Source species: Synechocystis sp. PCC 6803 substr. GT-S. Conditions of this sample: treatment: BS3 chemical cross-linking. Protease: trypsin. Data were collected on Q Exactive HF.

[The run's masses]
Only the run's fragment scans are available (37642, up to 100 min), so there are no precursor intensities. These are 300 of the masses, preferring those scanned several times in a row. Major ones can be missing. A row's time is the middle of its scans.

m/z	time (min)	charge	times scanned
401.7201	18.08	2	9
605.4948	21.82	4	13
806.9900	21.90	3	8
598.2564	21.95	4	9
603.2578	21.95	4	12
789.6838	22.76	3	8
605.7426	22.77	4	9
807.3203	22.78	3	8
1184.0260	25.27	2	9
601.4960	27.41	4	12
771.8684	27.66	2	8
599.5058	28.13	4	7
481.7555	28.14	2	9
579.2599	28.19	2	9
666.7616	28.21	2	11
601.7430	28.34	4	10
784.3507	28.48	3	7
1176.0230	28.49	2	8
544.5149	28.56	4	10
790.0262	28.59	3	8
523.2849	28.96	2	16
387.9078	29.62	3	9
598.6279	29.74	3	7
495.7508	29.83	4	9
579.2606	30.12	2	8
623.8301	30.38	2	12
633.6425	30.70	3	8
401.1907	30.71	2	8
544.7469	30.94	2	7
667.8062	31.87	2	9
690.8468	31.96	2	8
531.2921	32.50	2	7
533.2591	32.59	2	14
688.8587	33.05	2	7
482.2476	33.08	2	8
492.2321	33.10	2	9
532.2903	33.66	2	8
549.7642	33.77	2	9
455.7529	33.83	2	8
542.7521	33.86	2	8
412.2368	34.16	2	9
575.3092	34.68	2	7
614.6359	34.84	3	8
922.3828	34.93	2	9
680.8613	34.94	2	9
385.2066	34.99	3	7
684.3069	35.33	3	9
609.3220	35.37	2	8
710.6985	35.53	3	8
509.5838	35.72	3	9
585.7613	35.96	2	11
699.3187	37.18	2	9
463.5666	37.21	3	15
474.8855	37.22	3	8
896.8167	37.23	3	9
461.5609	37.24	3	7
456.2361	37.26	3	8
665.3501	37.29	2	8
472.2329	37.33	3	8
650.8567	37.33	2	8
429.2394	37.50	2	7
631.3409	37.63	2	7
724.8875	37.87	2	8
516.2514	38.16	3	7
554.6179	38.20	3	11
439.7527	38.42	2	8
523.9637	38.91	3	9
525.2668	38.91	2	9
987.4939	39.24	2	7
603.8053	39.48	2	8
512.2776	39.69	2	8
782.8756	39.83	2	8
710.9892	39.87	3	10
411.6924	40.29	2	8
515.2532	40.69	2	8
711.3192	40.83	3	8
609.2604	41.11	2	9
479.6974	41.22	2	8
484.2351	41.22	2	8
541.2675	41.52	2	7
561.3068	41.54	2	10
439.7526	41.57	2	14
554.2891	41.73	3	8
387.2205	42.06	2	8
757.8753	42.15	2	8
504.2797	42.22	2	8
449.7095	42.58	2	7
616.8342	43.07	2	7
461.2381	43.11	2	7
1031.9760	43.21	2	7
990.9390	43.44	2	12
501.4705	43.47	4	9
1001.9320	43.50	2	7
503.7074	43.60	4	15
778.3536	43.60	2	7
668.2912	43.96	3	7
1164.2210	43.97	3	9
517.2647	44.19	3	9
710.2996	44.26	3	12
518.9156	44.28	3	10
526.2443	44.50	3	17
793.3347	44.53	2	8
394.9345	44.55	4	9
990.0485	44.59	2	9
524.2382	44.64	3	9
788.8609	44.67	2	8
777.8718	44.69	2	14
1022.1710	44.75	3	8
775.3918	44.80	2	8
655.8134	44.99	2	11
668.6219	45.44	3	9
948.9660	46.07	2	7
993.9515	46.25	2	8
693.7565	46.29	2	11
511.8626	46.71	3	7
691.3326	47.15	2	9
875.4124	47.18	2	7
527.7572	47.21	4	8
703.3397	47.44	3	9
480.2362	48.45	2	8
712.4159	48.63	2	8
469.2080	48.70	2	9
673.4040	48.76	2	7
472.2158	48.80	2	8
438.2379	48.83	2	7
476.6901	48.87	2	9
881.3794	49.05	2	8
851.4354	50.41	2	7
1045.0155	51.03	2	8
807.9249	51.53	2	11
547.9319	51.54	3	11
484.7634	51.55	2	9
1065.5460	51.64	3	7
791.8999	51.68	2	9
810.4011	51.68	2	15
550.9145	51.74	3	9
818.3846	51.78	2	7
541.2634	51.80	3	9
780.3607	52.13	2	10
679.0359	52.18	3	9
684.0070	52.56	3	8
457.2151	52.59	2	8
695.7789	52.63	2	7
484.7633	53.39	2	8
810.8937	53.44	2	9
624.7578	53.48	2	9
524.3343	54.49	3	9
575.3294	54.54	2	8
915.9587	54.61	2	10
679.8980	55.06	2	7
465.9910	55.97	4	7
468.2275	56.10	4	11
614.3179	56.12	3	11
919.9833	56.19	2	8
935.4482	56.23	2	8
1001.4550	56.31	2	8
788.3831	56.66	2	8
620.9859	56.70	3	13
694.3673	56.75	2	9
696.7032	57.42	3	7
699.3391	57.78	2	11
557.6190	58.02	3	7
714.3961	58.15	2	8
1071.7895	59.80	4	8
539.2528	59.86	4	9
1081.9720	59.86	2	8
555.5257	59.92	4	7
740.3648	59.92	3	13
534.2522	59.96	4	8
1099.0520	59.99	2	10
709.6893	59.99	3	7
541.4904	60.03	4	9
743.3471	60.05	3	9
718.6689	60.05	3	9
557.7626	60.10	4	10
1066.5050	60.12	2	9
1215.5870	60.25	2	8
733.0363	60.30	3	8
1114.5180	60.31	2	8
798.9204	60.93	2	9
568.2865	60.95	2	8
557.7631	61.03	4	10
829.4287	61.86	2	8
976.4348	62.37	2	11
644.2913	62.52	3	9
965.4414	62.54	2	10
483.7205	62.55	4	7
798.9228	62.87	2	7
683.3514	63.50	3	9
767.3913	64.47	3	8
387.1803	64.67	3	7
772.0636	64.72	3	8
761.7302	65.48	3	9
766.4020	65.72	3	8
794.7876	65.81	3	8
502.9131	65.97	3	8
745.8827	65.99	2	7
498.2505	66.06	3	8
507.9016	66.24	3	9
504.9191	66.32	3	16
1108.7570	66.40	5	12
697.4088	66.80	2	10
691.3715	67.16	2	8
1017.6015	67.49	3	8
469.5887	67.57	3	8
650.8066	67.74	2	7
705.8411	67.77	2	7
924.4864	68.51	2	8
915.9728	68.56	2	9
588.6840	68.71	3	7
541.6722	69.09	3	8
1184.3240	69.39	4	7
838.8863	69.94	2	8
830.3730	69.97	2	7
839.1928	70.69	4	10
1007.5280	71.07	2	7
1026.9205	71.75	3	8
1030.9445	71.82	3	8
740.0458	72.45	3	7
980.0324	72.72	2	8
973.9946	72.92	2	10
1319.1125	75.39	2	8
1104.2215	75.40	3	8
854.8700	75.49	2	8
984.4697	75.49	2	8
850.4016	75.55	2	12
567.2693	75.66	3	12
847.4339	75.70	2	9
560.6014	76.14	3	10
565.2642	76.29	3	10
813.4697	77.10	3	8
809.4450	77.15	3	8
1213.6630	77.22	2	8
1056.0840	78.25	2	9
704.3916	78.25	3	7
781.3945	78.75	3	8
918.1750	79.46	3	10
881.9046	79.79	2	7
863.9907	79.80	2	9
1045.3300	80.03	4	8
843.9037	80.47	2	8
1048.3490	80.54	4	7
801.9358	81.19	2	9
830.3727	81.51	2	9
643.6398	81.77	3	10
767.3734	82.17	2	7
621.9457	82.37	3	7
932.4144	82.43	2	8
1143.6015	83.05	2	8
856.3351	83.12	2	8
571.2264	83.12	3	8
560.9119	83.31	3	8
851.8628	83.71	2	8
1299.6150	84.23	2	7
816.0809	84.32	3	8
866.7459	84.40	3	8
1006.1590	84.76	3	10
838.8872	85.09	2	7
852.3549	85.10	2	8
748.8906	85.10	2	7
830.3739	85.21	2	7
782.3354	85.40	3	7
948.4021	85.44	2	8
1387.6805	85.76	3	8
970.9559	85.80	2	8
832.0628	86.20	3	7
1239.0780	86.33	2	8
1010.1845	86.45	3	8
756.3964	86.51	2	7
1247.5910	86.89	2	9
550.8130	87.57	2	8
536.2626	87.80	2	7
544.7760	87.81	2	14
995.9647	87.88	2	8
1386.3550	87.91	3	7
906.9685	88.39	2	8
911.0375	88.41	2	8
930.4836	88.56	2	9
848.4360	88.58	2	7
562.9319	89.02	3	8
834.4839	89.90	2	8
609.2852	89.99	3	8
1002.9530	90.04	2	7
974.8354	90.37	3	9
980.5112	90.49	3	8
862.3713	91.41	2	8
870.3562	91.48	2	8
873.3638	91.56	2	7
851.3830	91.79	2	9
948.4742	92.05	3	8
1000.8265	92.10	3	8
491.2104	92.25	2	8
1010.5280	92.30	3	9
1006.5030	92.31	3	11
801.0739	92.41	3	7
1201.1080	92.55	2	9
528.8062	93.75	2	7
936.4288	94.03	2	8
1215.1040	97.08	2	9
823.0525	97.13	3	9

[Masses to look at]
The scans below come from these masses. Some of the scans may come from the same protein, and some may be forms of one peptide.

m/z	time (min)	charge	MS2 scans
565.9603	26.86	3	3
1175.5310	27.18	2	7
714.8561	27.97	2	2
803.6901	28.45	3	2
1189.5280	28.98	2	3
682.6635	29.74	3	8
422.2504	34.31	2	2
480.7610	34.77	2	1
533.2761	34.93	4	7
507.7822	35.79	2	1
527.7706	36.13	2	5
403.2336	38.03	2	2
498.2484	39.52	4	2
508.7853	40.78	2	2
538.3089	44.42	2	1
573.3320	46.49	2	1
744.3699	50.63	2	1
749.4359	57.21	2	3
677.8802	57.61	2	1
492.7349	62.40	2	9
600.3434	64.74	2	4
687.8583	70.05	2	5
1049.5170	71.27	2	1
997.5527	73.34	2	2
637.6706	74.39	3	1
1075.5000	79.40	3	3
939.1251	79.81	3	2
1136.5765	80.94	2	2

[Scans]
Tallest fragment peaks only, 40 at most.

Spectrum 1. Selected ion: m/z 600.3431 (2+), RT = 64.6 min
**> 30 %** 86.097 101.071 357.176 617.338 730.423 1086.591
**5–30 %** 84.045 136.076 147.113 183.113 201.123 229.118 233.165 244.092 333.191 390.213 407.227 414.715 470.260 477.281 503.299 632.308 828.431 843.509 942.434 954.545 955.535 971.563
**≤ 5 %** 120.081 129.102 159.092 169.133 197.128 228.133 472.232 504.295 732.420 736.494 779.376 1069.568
Peak assignments: immonium Q-NH3 84.05, immonium L/I 86.10, immonium Q 101.07, y1-H2O 129.10, y1 147.11, immonium W 159.09, a2 201.12, int LN 228.13, b2 229.12, int DQ 244.09, y2 333.19, b3 357.18, y3 390.21, b4 470.26, y4 503.30, y5 617.34, y6 730.42, y7 843.51, y8-NH3 954.55, y8 971.56, y9-NH3 1069.57, y9 1086.59
Rank 1: IDQLLNLGWK (almost certain)
Protein: NAD(P)H-quinone oxidoreductase subunit 1 (ndhA, P26522)

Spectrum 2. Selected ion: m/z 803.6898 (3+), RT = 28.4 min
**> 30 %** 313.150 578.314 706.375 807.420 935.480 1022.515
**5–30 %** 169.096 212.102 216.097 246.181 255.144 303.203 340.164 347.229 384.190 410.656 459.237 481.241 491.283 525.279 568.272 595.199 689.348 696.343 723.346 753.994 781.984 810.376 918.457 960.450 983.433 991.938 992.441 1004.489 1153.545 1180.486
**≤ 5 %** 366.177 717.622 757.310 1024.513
Peak assignments: none
Rank 1: unknown

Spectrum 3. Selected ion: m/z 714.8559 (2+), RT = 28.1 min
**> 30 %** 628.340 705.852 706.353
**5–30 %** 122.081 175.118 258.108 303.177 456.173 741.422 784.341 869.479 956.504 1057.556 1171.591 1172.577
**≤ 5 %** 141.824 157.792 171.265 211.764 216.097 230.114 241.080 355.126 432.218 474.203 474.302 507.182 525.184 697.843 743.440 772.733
Peak assignments: y1 175.12, int NT 216.10, a2 230.11, b2-NH3 241.08, b2 258.11, y2 303.18, b3-NH3 355.13, y3 432.22, b4-NH3 456.17, y5 628.34, prec-H2O 2+ 705.85, prec-H2O 2+ 13C 706.35, y6 741.42, b7-NH3 784.34, y7 869.48, y8 956.50, y9 1057.56, y10 1171.59
Rank 1: QENTSQIPVEQR (almost certain)
Protein: Slr0765 protein (slr0765, Q55987)

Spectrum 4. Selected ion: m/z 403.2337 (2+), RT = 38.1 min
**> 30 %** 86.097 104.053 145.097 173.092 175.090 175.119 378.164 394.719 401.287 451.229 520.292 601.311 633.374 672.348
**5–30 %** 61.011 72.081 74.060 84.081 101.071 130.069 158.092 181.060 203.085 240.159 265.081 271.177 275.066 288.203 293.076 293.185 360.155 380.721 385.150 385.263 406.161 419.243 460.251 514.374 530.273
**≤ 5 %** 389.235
Peak assignments: a1 74.06, immonium L/I 86.10, immonium M 104.05, a2 145.10, y1-NH3 158.09, b2 173.09, y1 175.12, y2-NH3 271.18, y2 288.20, prec-NH3 2+ 394.72, y3 419.24, y4 520.29, y5 633.37
Rank 1: TAITMLR (almost certain)
Protein: Large ribosomal subunit protein bL25 (rplY, P73289)

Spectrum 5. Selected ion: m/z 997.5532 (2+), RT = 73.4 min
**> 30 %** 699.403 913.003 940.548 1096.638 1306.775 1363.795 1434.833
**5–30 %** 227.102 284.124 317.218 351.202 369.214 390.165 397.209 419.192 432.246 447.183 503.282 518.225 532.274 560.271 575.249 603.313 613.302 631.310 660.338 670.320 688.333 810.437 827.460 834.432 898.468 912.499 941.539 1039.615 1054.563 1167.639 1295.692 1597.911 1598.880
Peak assignments: int PE 227.10, int GPE 284.12, y3 317.22, a4 369.21, int PEY 390.17, b4 397.21, y4 432.25, y5 503.28, int PEYAG 518.23, a5 532.27, b5 560.27, a6 603.31, b6-H2O 613.30, b6 631.31, a7 660.34, b7-H2O 670.32, b7 688.33, y7 699.40, y8-NH3 810.44, y8 827.46, b9 898.47, y18 2+ 912.50, y18 2+ 13C 913.00, y9 940.55, y10 1039.62, b11 1054.56, y11 1096.64, b12 1167.64, b13 1295.69, y13 1306.78, y14 1363.80, y15 1434.83
Rank 1: IGPEYAGPLGVLQPVADGIK (almost certain)
Protein: NAD(P)H-quinone oxidoreductase subunit 1 (ndhA, P26522)

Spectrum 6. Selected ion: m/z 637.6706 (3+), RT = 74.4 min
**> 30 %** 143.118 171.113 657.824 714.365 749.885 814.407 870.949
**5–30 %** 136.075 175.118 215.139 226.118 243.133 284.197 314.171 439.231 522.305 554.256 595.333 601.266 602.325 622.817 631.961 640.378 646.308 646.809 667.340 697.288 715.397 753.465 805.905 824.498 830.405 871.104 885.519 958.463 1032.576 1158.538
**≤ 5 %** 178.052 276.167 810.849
Peak assignments: immonium Y 136.08, a2 143.12, b2 171.11, y1 175.12, int LE-CO 215.14, int LE 243.13, b3 284.20, int LEA 314.17, y4 595.33, y10 2+ 657.82, y11 2+ 714.37, y12 2+ 749.89, y13 2+ 814.41, y14 2+ 870.95
Rank 1: AVLEALAEQYLDYTRR (highly likely)
Protein: Exopolysaccharide export protein (epsB, P72877)

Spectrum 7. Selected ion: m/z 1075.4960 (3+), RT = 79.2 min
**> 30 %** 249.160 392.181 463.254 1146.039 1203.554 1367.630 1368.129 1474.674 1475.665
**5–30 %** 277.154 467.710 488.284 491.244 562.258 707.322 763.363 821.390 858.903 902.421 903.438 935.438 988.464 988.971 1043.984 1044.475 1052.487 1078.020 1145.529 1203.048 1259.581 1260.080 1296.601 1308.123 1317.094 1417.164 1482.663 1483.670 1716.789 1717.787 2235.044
Peak assignments: a2 249.16, b2 277.15, b3 392.18, a4 463.25, y4 488.28, b4 491.24, b6 707.32, y14 2+ 858.90, y15 2+ 902.42, b8 935.44, y17 2+ 988.46, y17 2+ 13C 988.97, y18-NH3 2+ 1043.98, y18 2+ 1052.49, y19 2+ 1145.53, y20 2+ 1203.05, y20 2+ 13C 1203.55, y21 2+ 1259.58, y21 2+ 13C 1260.08, y10 1296.60, y22 2+ 1317.09, y23 2+ 1367.63, y23 2+ 13C 1368.13, y24 2+ 1417.16, y25 2+ 1474.67, y12 1482.66, y12 13C 1483.67, y14 1716.79, y14 13C 1717.79
Rank 1: LYDVTDLDWQTASPHSVQEYLC[+57.0215]DELAR (almost certain)
Protein: Sll0185 protein (sll0185, Q55770)

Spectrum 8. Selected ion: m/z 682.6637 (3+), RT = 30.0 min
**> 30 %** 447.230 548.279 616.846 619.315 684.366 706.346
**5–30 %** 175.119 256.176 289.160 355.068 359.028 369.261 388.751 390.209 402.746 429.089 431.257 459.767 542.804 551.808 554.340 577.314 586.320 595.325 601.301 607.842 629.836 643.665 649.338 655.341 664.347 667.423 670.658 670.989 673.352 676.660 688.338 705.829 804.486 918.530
Peak assignments: y1 175.12, b2 256.18, y2 289.16, b3 369.26, y3 390.21, b7 2+ 402.75, b8 2+ 431.26, y4 447.23, b9 2+ 459.77, b11-H2O 2+ 542.80, y5 548.28, b11 2+ 551.81, b5 554.34, b12-H2O 2+ 586.32, b12 2+ 595.33, y6-H2O 601.30, y6 619.32, b6 667.42, prec-H2O 3+ 676.66, y7-H2O 688.34, b14-NH3 2+ 705.83, y7 706.35, b7 804.49, b9 918.53
Rank 1: RVLGQLHGGPSSC[+47.9847]SATGTNR (highly likely)
Protein: Protease 1 (P15636, Achromobacter lyticus), a common contaminant

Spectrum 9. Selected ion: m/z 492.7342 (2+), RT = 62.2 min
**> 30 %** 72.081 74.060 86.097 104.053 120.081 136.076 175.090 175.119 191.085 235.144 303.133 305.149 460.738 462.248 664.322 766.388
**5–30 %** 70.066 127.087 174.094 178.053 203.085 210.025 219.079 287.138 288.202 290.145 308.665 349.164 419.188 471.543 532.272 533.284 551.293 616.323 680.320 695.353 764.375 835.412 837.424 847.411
Peak assignments: none
Rank 1: no confident match

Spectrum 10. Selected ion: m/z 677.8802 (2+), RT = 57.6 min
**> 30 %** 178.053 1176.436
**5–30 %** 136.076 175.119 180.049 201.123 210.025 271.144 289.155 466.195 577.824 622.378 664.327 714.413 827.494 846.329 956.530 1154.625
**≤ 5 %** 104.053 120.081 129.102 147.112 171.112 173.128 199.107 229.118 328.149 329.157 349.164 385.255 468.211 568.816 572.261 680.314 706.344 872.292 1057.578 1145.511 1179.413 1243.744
Peak assignments: a2 173.13, y1 175.12, b2 201.12, int PTE 328.15, y3 385.26, y10-H2O 2+ 568.82, y10 2+ 577.82, y6 714.41, y7 827.49, y8 956.53, y9 1057.58
Rank 1: LSPTELSLEPIR (almost certain)
Protein: Slr5124 protein (slr5124, Q6ZEK6)

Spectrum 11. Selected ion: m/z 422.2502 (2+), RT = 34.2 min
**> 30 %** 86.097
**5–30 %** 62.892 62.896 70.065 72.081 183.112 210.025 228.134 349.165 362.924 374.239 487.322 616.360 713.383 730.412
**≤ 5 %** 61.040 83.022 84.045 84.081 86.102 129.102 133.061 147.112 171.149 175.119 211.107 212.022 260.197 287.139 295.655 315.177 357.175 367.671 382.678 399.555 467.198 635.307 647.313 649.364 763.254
Peak assignments: immonium E-H2O 84.05, immonium K-NH3 84.08, immonium L/I 86.10, y1-H2O 129.10, y1 147.11, b2-NH3 211.11, b2 228.13, y2 260.20, b3 357.18, y3 374.24, y4 487.32, y5 616.36, y6-NH3 713.38, y6 730.41
Rank 1: LNEINLK (almost certain)
Protein: Exopolysaccharide export protein (epsB, P72877)

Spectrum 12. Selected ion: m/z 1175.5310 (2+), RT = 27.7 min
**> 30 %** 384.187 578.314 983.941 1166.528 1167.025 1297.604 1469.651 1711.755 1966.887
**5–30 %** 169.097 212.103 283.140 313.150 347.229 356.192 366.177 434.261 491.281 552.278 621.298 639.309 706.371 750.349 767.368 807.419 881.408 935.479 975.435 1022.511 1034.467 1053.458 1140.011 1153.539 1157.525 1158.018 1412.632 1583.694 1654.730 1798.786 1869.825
Peak assignments: b2 169.10, int PN 212.10, b3 283.14, int PNT 313.15, y3 347.23, a4 356.19, b4-H2O 366.18, b4 384.19, y4 434.26, y5 491.28, b6 552.28, y6 578.31, b7-H2O 621.30, b7 639.31, y7 706.37, b9 767.37, y8 807.42, b10 881.41, y9 935.48, y21-NH3 2+ 975.44, y21 2+ 983.94, y10 1022.51, y22 2+ 1034.47, b12 1053.46, y24 2+ 1140.01, prec-H2O 2+ 1166.53, prec-NH3 2+ 1167.03, y13 1297.60, y14 1412.63, y15 1469.65, y16 1583.69, y17 1654.73, y18 1711.76, y19 1798.79, y20 1869.83, y21 1966.89
Rank 1: APNTPASGANGDGSMSQTQSGSTVK (almost certain)
Protein: Protease 1 (P15636, Achromobacter lyticus), a common contaminant

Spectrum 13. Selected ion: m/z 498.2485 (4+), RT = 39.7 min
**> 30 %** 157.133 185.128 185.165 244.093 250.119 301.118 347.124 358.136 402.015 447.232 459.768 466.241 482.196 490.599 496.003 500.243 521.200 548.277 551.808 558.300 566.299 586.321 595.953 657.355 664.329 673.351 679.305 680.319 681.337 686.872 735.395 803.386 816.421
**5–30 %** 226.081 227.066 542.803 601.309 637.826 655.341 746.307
Peak assignments: b2-H2O 226.08, b2-NH3 227.07, b2 244.09, b3 358.14, y14 3+ 490.60, b4 521.20, y10 2+ 566.30, y6-H2O 655.34, y6 673.35, y13 2+ 686.87, y14 2+ 735.40, b7 746.31
Rank 1: DQNYPGAIAIHHP[+15.9949]NVAEK (less likely); else DQNYPGAIAIH[+15.9949]HPNVAEK (less likely); else DQNYPGAIAIHH[+15.9949]PNVAEK (less likely); else DQNYP[+15.9949]GAIAIHHPNVAEK (less likely)
Protein: Protease 1 (P15636, Achromobacter lyticus), a common contaminant, if the peptide is right

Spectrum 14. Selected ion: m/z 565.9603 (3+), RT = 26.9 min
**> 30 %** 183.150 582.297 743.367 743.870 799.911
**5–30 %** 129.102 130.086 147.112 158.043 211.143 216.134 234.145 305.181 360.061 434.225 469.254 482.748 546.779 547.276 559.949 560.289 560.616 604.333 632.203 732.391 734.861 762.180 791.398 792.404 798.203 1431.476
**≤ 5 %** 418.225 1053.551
Peak assignments: y1-H2O 129.10, y1-NH3 130.09, y1 147.11, a2 183.15, b2 211.14, y2-H2O 216.13, y2 234.15, y3 305.18, b7 2+ 418.23, y4 434.23, b8 2+ 482.75, b9 2+ 546.78, prec-H2O 3+ 559.95, prec-NH3 3+ 560.29, b10 2+ 582.30, y6 604.33, y7 732.39, y13-NH3 2+ 734.86, y13 2+ 743.37, y13 2+ 13C 743.87, y14-NH3 2+ 791.40, y14 2+ 799.91
Rank 1: PLNRPQEEQAVEASK (almost certain)
Protein: Sll0185 protein (sll0185, Q55770)

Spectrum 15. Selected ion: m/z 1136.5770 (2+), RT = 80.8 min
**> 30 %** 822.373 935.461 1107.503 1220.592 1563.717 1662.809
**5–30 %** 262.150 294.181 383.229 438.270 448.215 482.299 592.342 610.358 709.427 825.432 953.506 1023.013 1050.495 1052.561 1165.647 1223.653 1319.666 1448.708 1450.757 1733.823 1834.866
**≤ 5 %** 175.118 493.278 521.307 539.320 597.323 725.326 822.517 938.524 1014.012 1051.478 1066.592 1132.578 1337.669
Peak assignments: y1 175.12, y2 262.15, int APLT 383.23, b5 438.27, y4 448.22, int PLTAV 482.30, b6-H2O 521.31, b6 539.32, b7-H2O 592.34, int PLTAVD 597.32, b7 610.36, b8 709.43, y7 725.33, y8 822.37, y9 935.46, b10 953.51, y20-H2O 2+ 1014.01, y20 2+ 1023.01, y10 1050.50, b11 1052.56, y11 1107.50, b12 1165.65, y12 1220.59, y13 1319.67, b14 1337.67, y14 1448.71, b15 1450.76, y15 1563.72, y16 1662.81, y17 1733.82, y18 1834.87
Rank 1: VGAPLTAVDEVLGDLPGGYGESR (almost certain)
Protein: Sll0185 protein (sll0185, Q55770)

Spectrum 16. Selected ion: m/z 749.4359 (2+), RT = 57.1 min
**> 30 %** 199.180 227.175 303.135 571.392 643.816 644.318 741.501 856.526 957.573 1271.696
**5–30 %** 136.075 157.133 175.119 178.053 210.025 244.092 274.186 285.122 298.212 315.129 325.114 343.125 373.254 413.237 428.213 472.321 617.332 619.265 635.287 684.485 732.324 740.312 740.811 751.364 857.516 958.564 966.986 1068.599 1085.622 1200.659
Peak assignments: y1 175.12, a2 199.18, b2 227.18, int DQ 244.09, y2 274.19, b3 298.21, int ADQ 315.13, y3 373.25, b4 413.24, int IADQ 428.21, y4 472.32, y5 571.39, y6 684.49, y7 741.50, y8 856.53, y9 957.57, y10-NH3 1068.60, y10 1085.62, y11 1200.66, y12 1271.70
Rank 1: LIADQTDGLVVVVR (almost certain)
Protein: Exopolysaccharide export protein (epsB, P72877)

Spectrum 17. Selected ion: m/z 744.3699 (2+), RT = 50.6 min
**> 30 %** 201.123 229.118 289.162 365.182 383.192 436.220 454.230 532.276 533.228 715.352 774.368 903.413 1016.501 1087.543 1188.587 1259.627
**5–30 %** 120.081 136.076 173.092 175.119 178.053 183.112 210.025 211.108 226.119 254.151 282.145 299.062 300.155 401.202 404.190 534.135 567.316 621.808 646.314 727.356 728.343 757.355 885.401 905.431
Peak assignments: int AT 173.09, y1 175.12, a2 201.12, b2-H2O 211.11, b2 229.12, b3-H2O 282.15, y2 289.16, b3 300.16, b4-H2O 383.19, b4 401.20, y3 404.19, b5-H2O 454.23, y4 533.23, b6-H2O 567.32, y11-NH3 2+ 621.81, y5 646.31, y6-NH3 757.36, y6 774.37, y7-H2O 885.40, y7 903.41, y8 1016.50, y9 1087.54, y10 1188.59, y11 1259.63
Rank 1: EVATALEQIEDNR (almost certain)
Protein: Slr5124 protein (slr5124, Q6ZEK6)

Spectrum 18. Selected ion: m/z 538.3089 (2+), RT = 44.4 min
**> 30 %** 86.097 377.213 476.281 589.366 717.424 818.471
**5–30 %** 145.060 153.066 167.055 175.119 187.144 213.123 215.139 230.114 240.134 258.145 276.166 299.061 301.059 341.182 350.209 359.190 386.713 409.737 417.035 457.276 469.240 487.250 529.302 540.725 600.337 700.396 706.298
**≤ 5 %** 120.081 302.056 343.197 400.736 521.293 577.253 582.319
Peak assignments: immonium L/I 86.10, b2 145.06, y1 175.12, int LT-CO 187.14, int LT 215.14, int TQ 230.11, b3-H2O 240.13, b3 258.15, y2 276.17, b4-H2O 341.18, int LTQ 343.20, y6-H2O 2+ 350.21, b4 359.19, y3 377.21, y7-H2O 2+ 400.74, y7 2+ 409.74, y8-H2O 2+ 457.28, b5-H2O 469.24, y4 476.28, b5 487.25, prec-H2O 2+ 529.30, b6-H2O 582.32, y5 589.37, b6 600.34, y6-NH3 700.40, y6 717.42, y7 818.47
Rank 1: SGLTQLVTTR (almost certain)
Protein: Exopolysaccharide export protein (epsB, P72877)

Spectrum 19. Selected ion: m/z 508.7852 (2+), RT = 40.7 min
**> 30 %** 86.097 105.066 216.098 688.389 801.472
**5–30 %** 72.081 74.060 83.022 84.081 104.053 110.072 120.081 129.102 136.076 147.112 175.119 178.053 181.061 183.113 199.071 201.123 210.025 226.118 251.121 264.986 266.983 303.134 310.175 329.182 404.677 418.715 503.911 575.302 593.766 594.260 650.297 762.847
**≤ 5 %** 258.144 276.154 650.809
Peak assignments: immonium V 72.08, immonium K-NH3 84.08, immonium L/I 86.10, y1-H2O 129.10, y1 147.11, b2-NH3 199.07, b2 216.10, y2-H2O 258.14, y2 276.15, b3 329.18, y5 575.30, y6 688.39, y7 801.47
Rank 1: SQLLAEVEK (almost certain)
Protein: Sll0185 protein (sll0185, Q55770)

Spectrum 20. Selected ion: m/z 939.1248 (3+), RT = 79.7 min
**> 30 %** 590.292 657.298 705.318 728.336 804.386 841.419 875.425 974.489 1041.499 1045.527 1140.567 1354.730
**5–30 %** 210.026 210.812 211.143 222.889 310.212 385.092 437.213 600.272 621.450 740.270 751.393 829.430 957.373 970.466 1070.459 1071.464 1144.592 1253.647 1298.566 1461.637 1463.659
Peak assignments: int PI 211.14, int PIV 310.21, y5 590.29, y6 705.32, y7 804.39, y8 875.43, b8 957.37, y9 974.49, y10 1045.53, b9 1070.46, b9 13C 1071.46, y11 1144.59, b11 1298.57, y13 1354.73, b12 1461.64
Rank 1: FQM[+15.9949]SFQDGLIDYPIVAVAVDGEQTR (highly likely)
Protein: Sll0185 protein (sll0185, Q55770)

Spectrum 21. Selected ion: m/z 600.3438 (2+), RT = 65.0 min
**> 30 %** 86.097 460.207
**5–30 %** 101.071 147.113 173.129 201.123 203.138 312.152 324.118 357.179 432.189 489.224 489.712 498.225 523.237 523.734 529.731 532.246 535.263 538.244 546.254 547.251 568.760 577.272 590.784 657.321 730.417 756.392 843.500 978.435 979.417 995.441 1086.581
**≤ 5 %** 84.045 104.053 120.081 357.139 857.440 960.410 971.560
Same precursor as scan 1 and at about the same time. Shared peaks include that scan's b3, y1, y6, y7, y8 and y9.
Peak assignments: immonium Q-NH3 84.05, immonium L/I 86.10, immonium Q 101.07, y1 147.11, a2 201.12, b3 357.18, y6 730.42, y7 843.50, y8 971.56, y9 1086.58
Rank 1: IDQLLNLGWK (almost certain)
Protein: NAD(P)H-quinone oxidoreductase subunit 1 (ndhA, P26522)

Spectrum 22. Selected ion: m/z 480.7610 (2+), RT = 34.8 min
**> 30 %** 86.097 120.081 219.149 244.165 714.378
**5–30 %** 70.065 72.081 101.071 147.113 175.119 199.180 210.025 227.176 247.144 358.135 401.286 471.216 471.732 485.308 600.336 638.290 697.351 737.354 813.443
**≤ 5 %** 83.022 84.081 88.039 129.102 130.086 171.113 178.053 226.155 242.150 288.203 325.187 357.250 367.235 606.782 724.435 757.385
Peak assignments: immonium P 70.07, immonium V 72.08, immonium K-NH3 84.08, immonium L/I 86.10, immonium D 88.04, immonium Q 101.07, immonium F 120.08, y1-H2O 129.10, y1-NH3 130.09, y1 147.11, a2 219.15, y2-H2O 226.16, int QL 242.15, y2 244.17, b2 247.14, y3 357.25, int NDQ 358.14, int NDQL 471.22, y4 485.31, y5 600.34, y6-NH3 697.35, y6 714.38, y7 813.44
Rank 1: FVNDQLPK (almost certain)
Protein: Exopolysaccharide export protein (epsB, P72877)

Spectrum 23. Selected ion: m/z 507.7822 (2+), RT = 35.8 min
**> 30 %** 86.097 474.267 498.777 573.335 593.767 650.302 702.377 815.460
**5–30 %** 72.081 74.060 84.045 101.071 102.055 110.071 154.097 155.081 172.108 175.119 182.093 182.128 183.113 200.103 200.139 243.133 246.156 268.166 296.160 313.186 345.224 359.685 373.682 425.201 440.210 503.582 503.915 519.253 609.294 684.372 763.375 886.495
Peak assignments: immonium V 72.08, immonium E-H2O 84.05, immonium L/I 86.10, a1 101.07, immonium E 102.06, a2 172.11, y1 175.12, b2-H2O 182.09, b2 200.10, int LE 243.13, y2 246.16, b3-NH3 296.16, b3 313.19, y3 345.22, b4-NH3 425.20, y4 474.27, prec-H2O 2+ 498.78, y5 573.34, y6-H2O 684.37, y6 702.38, y7 815.46, y8 886.50
Rank 1: QALEVEVAR (almost certain)
Protein: Exopolysaccharide export protein (epsB, P72877)

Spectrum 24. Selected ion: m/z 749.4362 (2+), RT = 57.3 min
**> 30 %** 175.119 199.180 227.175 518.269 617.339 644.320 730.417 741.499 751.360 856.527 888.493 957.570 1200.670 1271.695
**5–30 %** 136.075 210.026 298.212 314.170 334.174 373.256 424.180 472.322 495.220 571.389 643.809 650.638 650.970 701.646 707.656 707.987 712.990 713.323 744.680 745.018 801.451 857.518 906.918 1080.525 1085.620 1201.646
The same precursor as scan 16 and at about the same time. The peaks in common include scan 16's y4, y5, y7, y8, y9, y10, y11 and y12.
Peak assignments: y1 175.12, a2 199.18, b2 227.18, b3 298.21, y3 373.26, y4 472.32, y5 571.39, y7 741.50, y8 856.53, y9 957.57, y10 1085.62, y11 1200.67, y12 1271.70
Rank 1: LIADQTDGLVVVVR (almost certain)
Protein: Exopolysaccharide export protein (epsB, P72877)

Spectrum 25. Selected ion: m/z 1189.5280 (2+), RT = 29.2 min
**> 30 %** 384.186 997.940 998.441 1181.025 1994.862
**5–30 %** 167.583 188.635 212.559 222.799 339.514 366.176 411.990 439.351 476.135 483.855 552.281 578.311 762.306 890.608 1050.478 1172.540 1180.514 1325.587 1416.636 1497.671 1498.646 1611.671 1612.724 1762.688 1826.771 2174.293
Peak assignments: b4-H2O 366.18, b4 384.19, b6 552.28, y6 578.31, y21 2+ 997.94, y21 2+ 13C 998.44, prec-H2O 2+ 1180.51, prec-NH3 2+ 1181.03, y13 1325.59, y15 1497.67, y16 1611.67, y19 1826.77, y21 1994.86
Rank 1: APNTPASGANGDGSMS[+27.9949]QTQSGSTVK (less likely); else APNTPASGANGDGS[+27.9949]MSQTQSGSTVK (less likely); else APNTPASGANGDGSMSQT[+27.9949]QSGSTVK (less likely)
Protein: Protease 1 (P15636, Achromobacter lyticus), a common contaminant, if the peptide is right

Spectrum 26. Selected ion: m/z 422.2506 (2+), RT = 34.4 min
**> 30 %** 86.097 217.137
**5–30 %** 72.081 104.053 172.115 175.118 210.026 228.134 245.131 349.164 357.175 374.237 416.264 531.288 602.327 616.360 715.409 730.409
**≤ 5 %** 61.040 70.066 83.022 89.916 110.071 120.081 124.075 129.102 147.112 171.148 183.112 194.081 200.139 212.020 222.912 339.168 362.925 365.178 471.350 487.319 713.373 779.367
Same precursor as scan 11 and at about the same time. The peaks in common include that scan's b2, b3, y1, y3, y4, y5 and y6.
Peak assignments: immonium L/I 86.10, y1-H2O 129.10, y1 147.11, a2 200.14, b2 228.13, b3-H2O 339.17, b3 357.18, y3 374.24, y4 487.32, y5 616.36, y6-NH3 713.37, y6 730.41
Rank 1: LNEINLK (highly likely)
Protein: Exopolysaccharide export protein (epsB, P72877)

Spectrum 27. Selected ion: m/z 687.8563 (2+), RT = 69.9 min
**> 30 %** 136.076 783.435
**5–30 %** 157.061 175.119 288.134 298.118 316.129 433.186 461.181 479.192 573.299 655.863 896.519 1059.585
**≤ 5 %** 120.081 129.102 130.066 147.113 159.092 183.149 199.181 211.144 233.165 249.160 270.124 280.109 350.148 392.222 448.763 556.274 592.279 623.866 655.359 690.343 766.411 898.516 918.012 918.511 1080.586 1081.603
Peak assignments: immonium Y 136.08, immonium W 159.09, y1 175.12, int LP-CO 183.15, int LP 211.14, a2 288.13, b2-H2O 298.12, b2 316.13, int WY 350.15, y7 2+ 392.22, y8 2+ 448.76, b3-H2O 461.18, b3 479.19, y5-NH3 556.27, y5 573.30, b4 592.28, y7-NH3 766.41, y7 783.44, y8 896.52, y9 1059.59
Rank 1: EWYLPIPVSDR (almost certain)
Protein: Sll0185 protein (sll0185, Q55770)

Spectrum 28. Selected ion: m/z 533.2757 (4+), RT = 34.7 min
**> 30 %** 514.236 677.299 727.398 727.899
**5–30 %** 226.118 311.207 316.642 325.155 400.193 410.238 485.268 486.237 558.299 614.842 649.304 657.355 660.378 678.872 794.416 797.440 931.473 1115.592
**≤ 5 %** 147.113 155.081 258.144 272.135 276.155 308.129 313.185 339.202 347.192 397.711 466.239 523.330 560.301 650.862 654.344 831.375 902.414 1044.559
Peak assignments: y1 147.11, int PG 155.08, int PGA 226.12, y2-H2O 258.14, b2 272.14, y2 276.16, int GAIA 313.19, int PGAI 339.20, y3 347.19, y7 2+ 397.71, b3 400.19, int PGAIA 410.24, y8 2+ 466.24, y14 3+ 485.27, a4 486.24, b4 514.24, y10 2+ 558.30, y5 560.30, y11 2+ 614.84, a5 649.30, y6 657.36, b5 677.30, y13 2+ 678.87, y14 2+ 727.40, y14 2+ 13C 727.90, y7 794.42, b7 831.38, b8 902.41, y8 931.47, y9 1044.56, y10 1115.59
Rank 1: RDQNYPGAIAIHHPNVAEK (almost certain)
Protein: Protease 1 (P15636, Achromobacter lyticus), a common contaminant

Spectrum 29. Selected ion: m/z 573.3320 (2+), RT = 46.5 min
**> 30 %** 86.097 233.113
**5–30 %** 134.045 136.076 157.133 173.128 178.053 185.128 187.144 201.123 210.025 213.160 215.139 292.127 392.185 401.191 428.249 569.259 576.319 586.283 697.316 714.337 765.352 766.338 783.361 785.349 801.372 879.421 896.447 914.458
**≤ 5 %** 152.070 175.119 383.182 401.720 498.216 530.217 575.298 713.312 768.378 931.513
Peak assignments: immonium L/I 86.10, immonium Y 136.08, a2 187.14, b2 215.14, y4 428.25, y8 931.51
Rank 1: TIYQLVPPSK (about even)
Protein: Sll0185 protein (sll0185, Q55770), if the peptide is right

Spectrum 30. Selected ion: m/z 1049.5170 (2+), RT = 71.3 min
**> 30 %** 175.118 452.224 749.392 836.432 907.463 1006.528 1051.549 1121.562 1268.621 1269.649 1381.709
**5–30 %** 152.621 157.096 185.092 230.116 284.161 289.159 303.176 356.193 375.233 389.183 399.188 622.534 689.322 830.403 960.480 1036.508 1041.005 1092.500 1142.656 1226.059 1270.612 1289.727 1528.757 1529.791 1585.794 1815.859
Peak assignments: a2 157.10, y1 175.12, b2 185.09, b3 284.16, y2 289.16, b4 399.19, y3 452.22, y6 749.39, b8 830.40, y7 836.43, y8 907.46, y9 1006.53, prec-NH3 2+ 1041.01, b10 1092.50, y10 1121.56, y11 1268.62, y12 1381.71, y13 1528.76, y14 1585.79
Rank 1: SPVDNGFLFDVASPTVYNR (almost certain)
Protein: Slr0765 protein (slr0765, Q55987)

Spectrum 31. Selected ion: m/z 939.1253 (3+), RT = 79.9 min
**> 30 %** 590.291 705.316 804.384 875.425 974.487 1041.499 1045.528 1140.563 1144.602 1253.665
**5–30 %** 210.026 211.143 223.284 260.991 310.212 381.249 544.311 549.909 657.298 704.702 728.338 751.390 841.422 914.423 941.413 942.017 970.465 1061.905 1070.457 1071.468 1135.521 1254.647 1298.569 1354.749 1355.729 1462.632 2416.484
The same precursor as scan 20 and at about the same time. Recurring here: that scan's y5, y6, y7, y8, y9, y10, y11 and y13.
Peak assignments: int PI 211.14, int PIV 310.21, int PIVA 381.25, y5 590.29, y6 705.32, y7 804.38, y8 875.43, y9 974.49, y10 1045.53, b9 1070.46, y11 1144.60, b11 1298.57, y13 1354.75
Rank 1: FQM[+15.9949]SFQDGLIDYPIVAVAVDGEQTR (highly likely)
Protein: Sll0185 protein (sll0185, Q55770)

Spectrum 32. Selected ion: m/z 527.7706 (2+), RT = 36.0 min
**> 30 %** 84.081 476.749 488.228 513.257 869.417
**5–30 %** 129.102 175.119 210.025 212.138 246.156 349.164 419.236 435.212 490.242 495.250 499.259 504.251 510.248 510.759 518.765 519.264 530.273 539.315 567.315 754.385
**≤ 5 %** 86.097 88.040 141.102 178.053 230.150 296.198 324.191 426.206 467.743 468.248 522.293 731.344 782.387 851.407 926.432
Peak assignments: immonium K-NH3 84.08, y1 175.12, y7-H2O 2+ 426.21, y7 2+ 435.21, prec-H2O 2+ 518.77, b5 519.26, y7-H2O 851.41, y7 869.42, y8 926.43
Rank 1: KGGEFYTPR (highly likely)
Protein: site-specific DNA-methyltransferase (adenine-specific) (slr6095, Q6YRQ9)

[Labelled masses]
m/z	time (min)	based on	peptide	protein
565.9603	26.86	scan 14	PLNRPQEEQAVEASK	Sll0185 protein (Q55770)
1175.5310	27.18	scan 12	APNTPASGANGDGSMSQTQSGSTVK	Protease 1 (P15636) of Achromobacter lyticus, a contaminant
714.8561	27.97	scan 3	QENTSQIPVEQR	Slr0765 protein (Q55987)
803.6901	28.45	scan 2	unknown	-
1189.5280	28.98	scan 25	APNTPASGANGDGSMS[+27.9949]QTQSGSTVK (only a guess)	Protease 1 (P15636) of Achromobacter lyticus, a contaminant, if the peptide is right
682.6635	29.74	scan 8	RVLGQLHGGPSSC[+47.9847]SATGTNR	Protease 1 (P15636) of Achromobacter lyticus, a contaminant
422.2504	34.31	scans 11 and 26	LNEINLK	epsB
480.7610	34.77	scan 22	FVNDQLPK	epsB
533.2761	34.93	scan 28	RDQNYPGAIAIHHPNVAEK	Protease 1 (P15636) of Achromobacter lyticus, a contaminant
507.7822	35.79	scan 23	QALEVEVAR	epsB
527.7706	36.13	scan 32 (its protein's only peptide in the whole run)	KGGEFYTPR	site-specific DNA-methyltransferase (adenine-specific) (Q6YRQ9) (rests on one peptide)
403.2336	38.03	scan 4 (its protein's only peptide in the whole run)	TAITMLR	rplY (rests on one peptide)
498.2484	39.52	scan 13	DQNYPGAIAIHHP[+15.9949]NVAEK (only a guess)	Protease 1 (P15636) of Achromobacter lyticus, a contaminant, if the peptide is right
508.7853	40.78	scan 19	SQLLAEVEK	Sll0185 protein (Q55770)
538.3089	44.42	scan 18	SGLTQLVTTR	epsB
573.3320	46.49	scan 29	TIYQLVPPSK (uncertain)	Sll0185 protein (Q55770), if the peptide is right
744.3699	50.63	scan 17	EVATALEQIEDNR	Slr5124 protein (Q6ZEK6)
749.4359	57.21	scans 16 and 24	LIADQTDGLVVVVR	epsB
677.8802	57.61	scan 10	LSPTELSLEPIR	Slr5124 protein (Q6ZEK6)
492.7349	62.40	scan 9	unknown	-
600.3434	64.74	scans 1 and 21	IDQLLNLGWK	ndhA
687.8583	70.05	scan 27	EWYLPIPVSDR	Sll0185 protein (Q55770)
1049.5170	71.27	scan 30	SPVDNGFLFDVASPTVYNR	Slr0765 protein (Q55987)
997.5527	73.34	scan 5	IGPEYAGPLGVLQPVADGIK	ndhA
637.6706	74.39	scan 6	AVLEALAEQYLDYTRR	epsB
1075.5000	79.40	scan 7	LYDVTDLDWQTASPHSVQEYLC[+57.0215]DELAR	Sll0185 protein (Q55770)
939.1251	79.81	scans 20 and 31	FQM[+15.9949]SFQDGLIDYPIVAVAVDGEQTR	Sll0185 protein (Q55770)
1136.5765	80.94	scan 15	VGAPLTAVDEVLGDLPGGYGESR	Sll0185 protein (Q55770)

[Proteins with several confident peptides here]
- Scans 1, 5 and 21: 2 peptides of NAD(P)H-quinone oxidoreductase subunit 1 (ndhA, P26522). These scans cover residues 63-82 and 337-346 of its 372 residues.
- Scans 3 and 30: 2 peptides of Slr0765 protein (slr0765, Q55987). These scans cover residues 70-100 of its 617 residues.
- Scans 6, 11, 16, 18, 22, 23, 24 and 26: 6 peptides of Exopolysaccharide export protein (epsB, P72877). These scans cover residues 169-184, 196-203, 292-298, 413-431 and 682-695 of its 756 residues.
- Scans 7, 14, 15, 19, 20, 27 and 31: 6 peptides of Sll0185 protein (sll0185, Q55770). These scans cover residues 35-43, 57-71, 80-102, 139-176 and 368-392 of its 419 residues. Scan 29 may belong here too.
- Scans 8, 12 and 28: 3 peptides of Protease 1 (P15636, Achromobacter lyticus), a common contaminant. These scans cover residues 287-311, 342-360 and 409-428 of its 653 residues. Scans 13 and 25 may belong here too.
- Scans 10 and 17: 2 peptides of Slr5124 protein (slr5124, Q6ZEK6). These scans cover residues 31-42 and 154-166 of its 276 residues.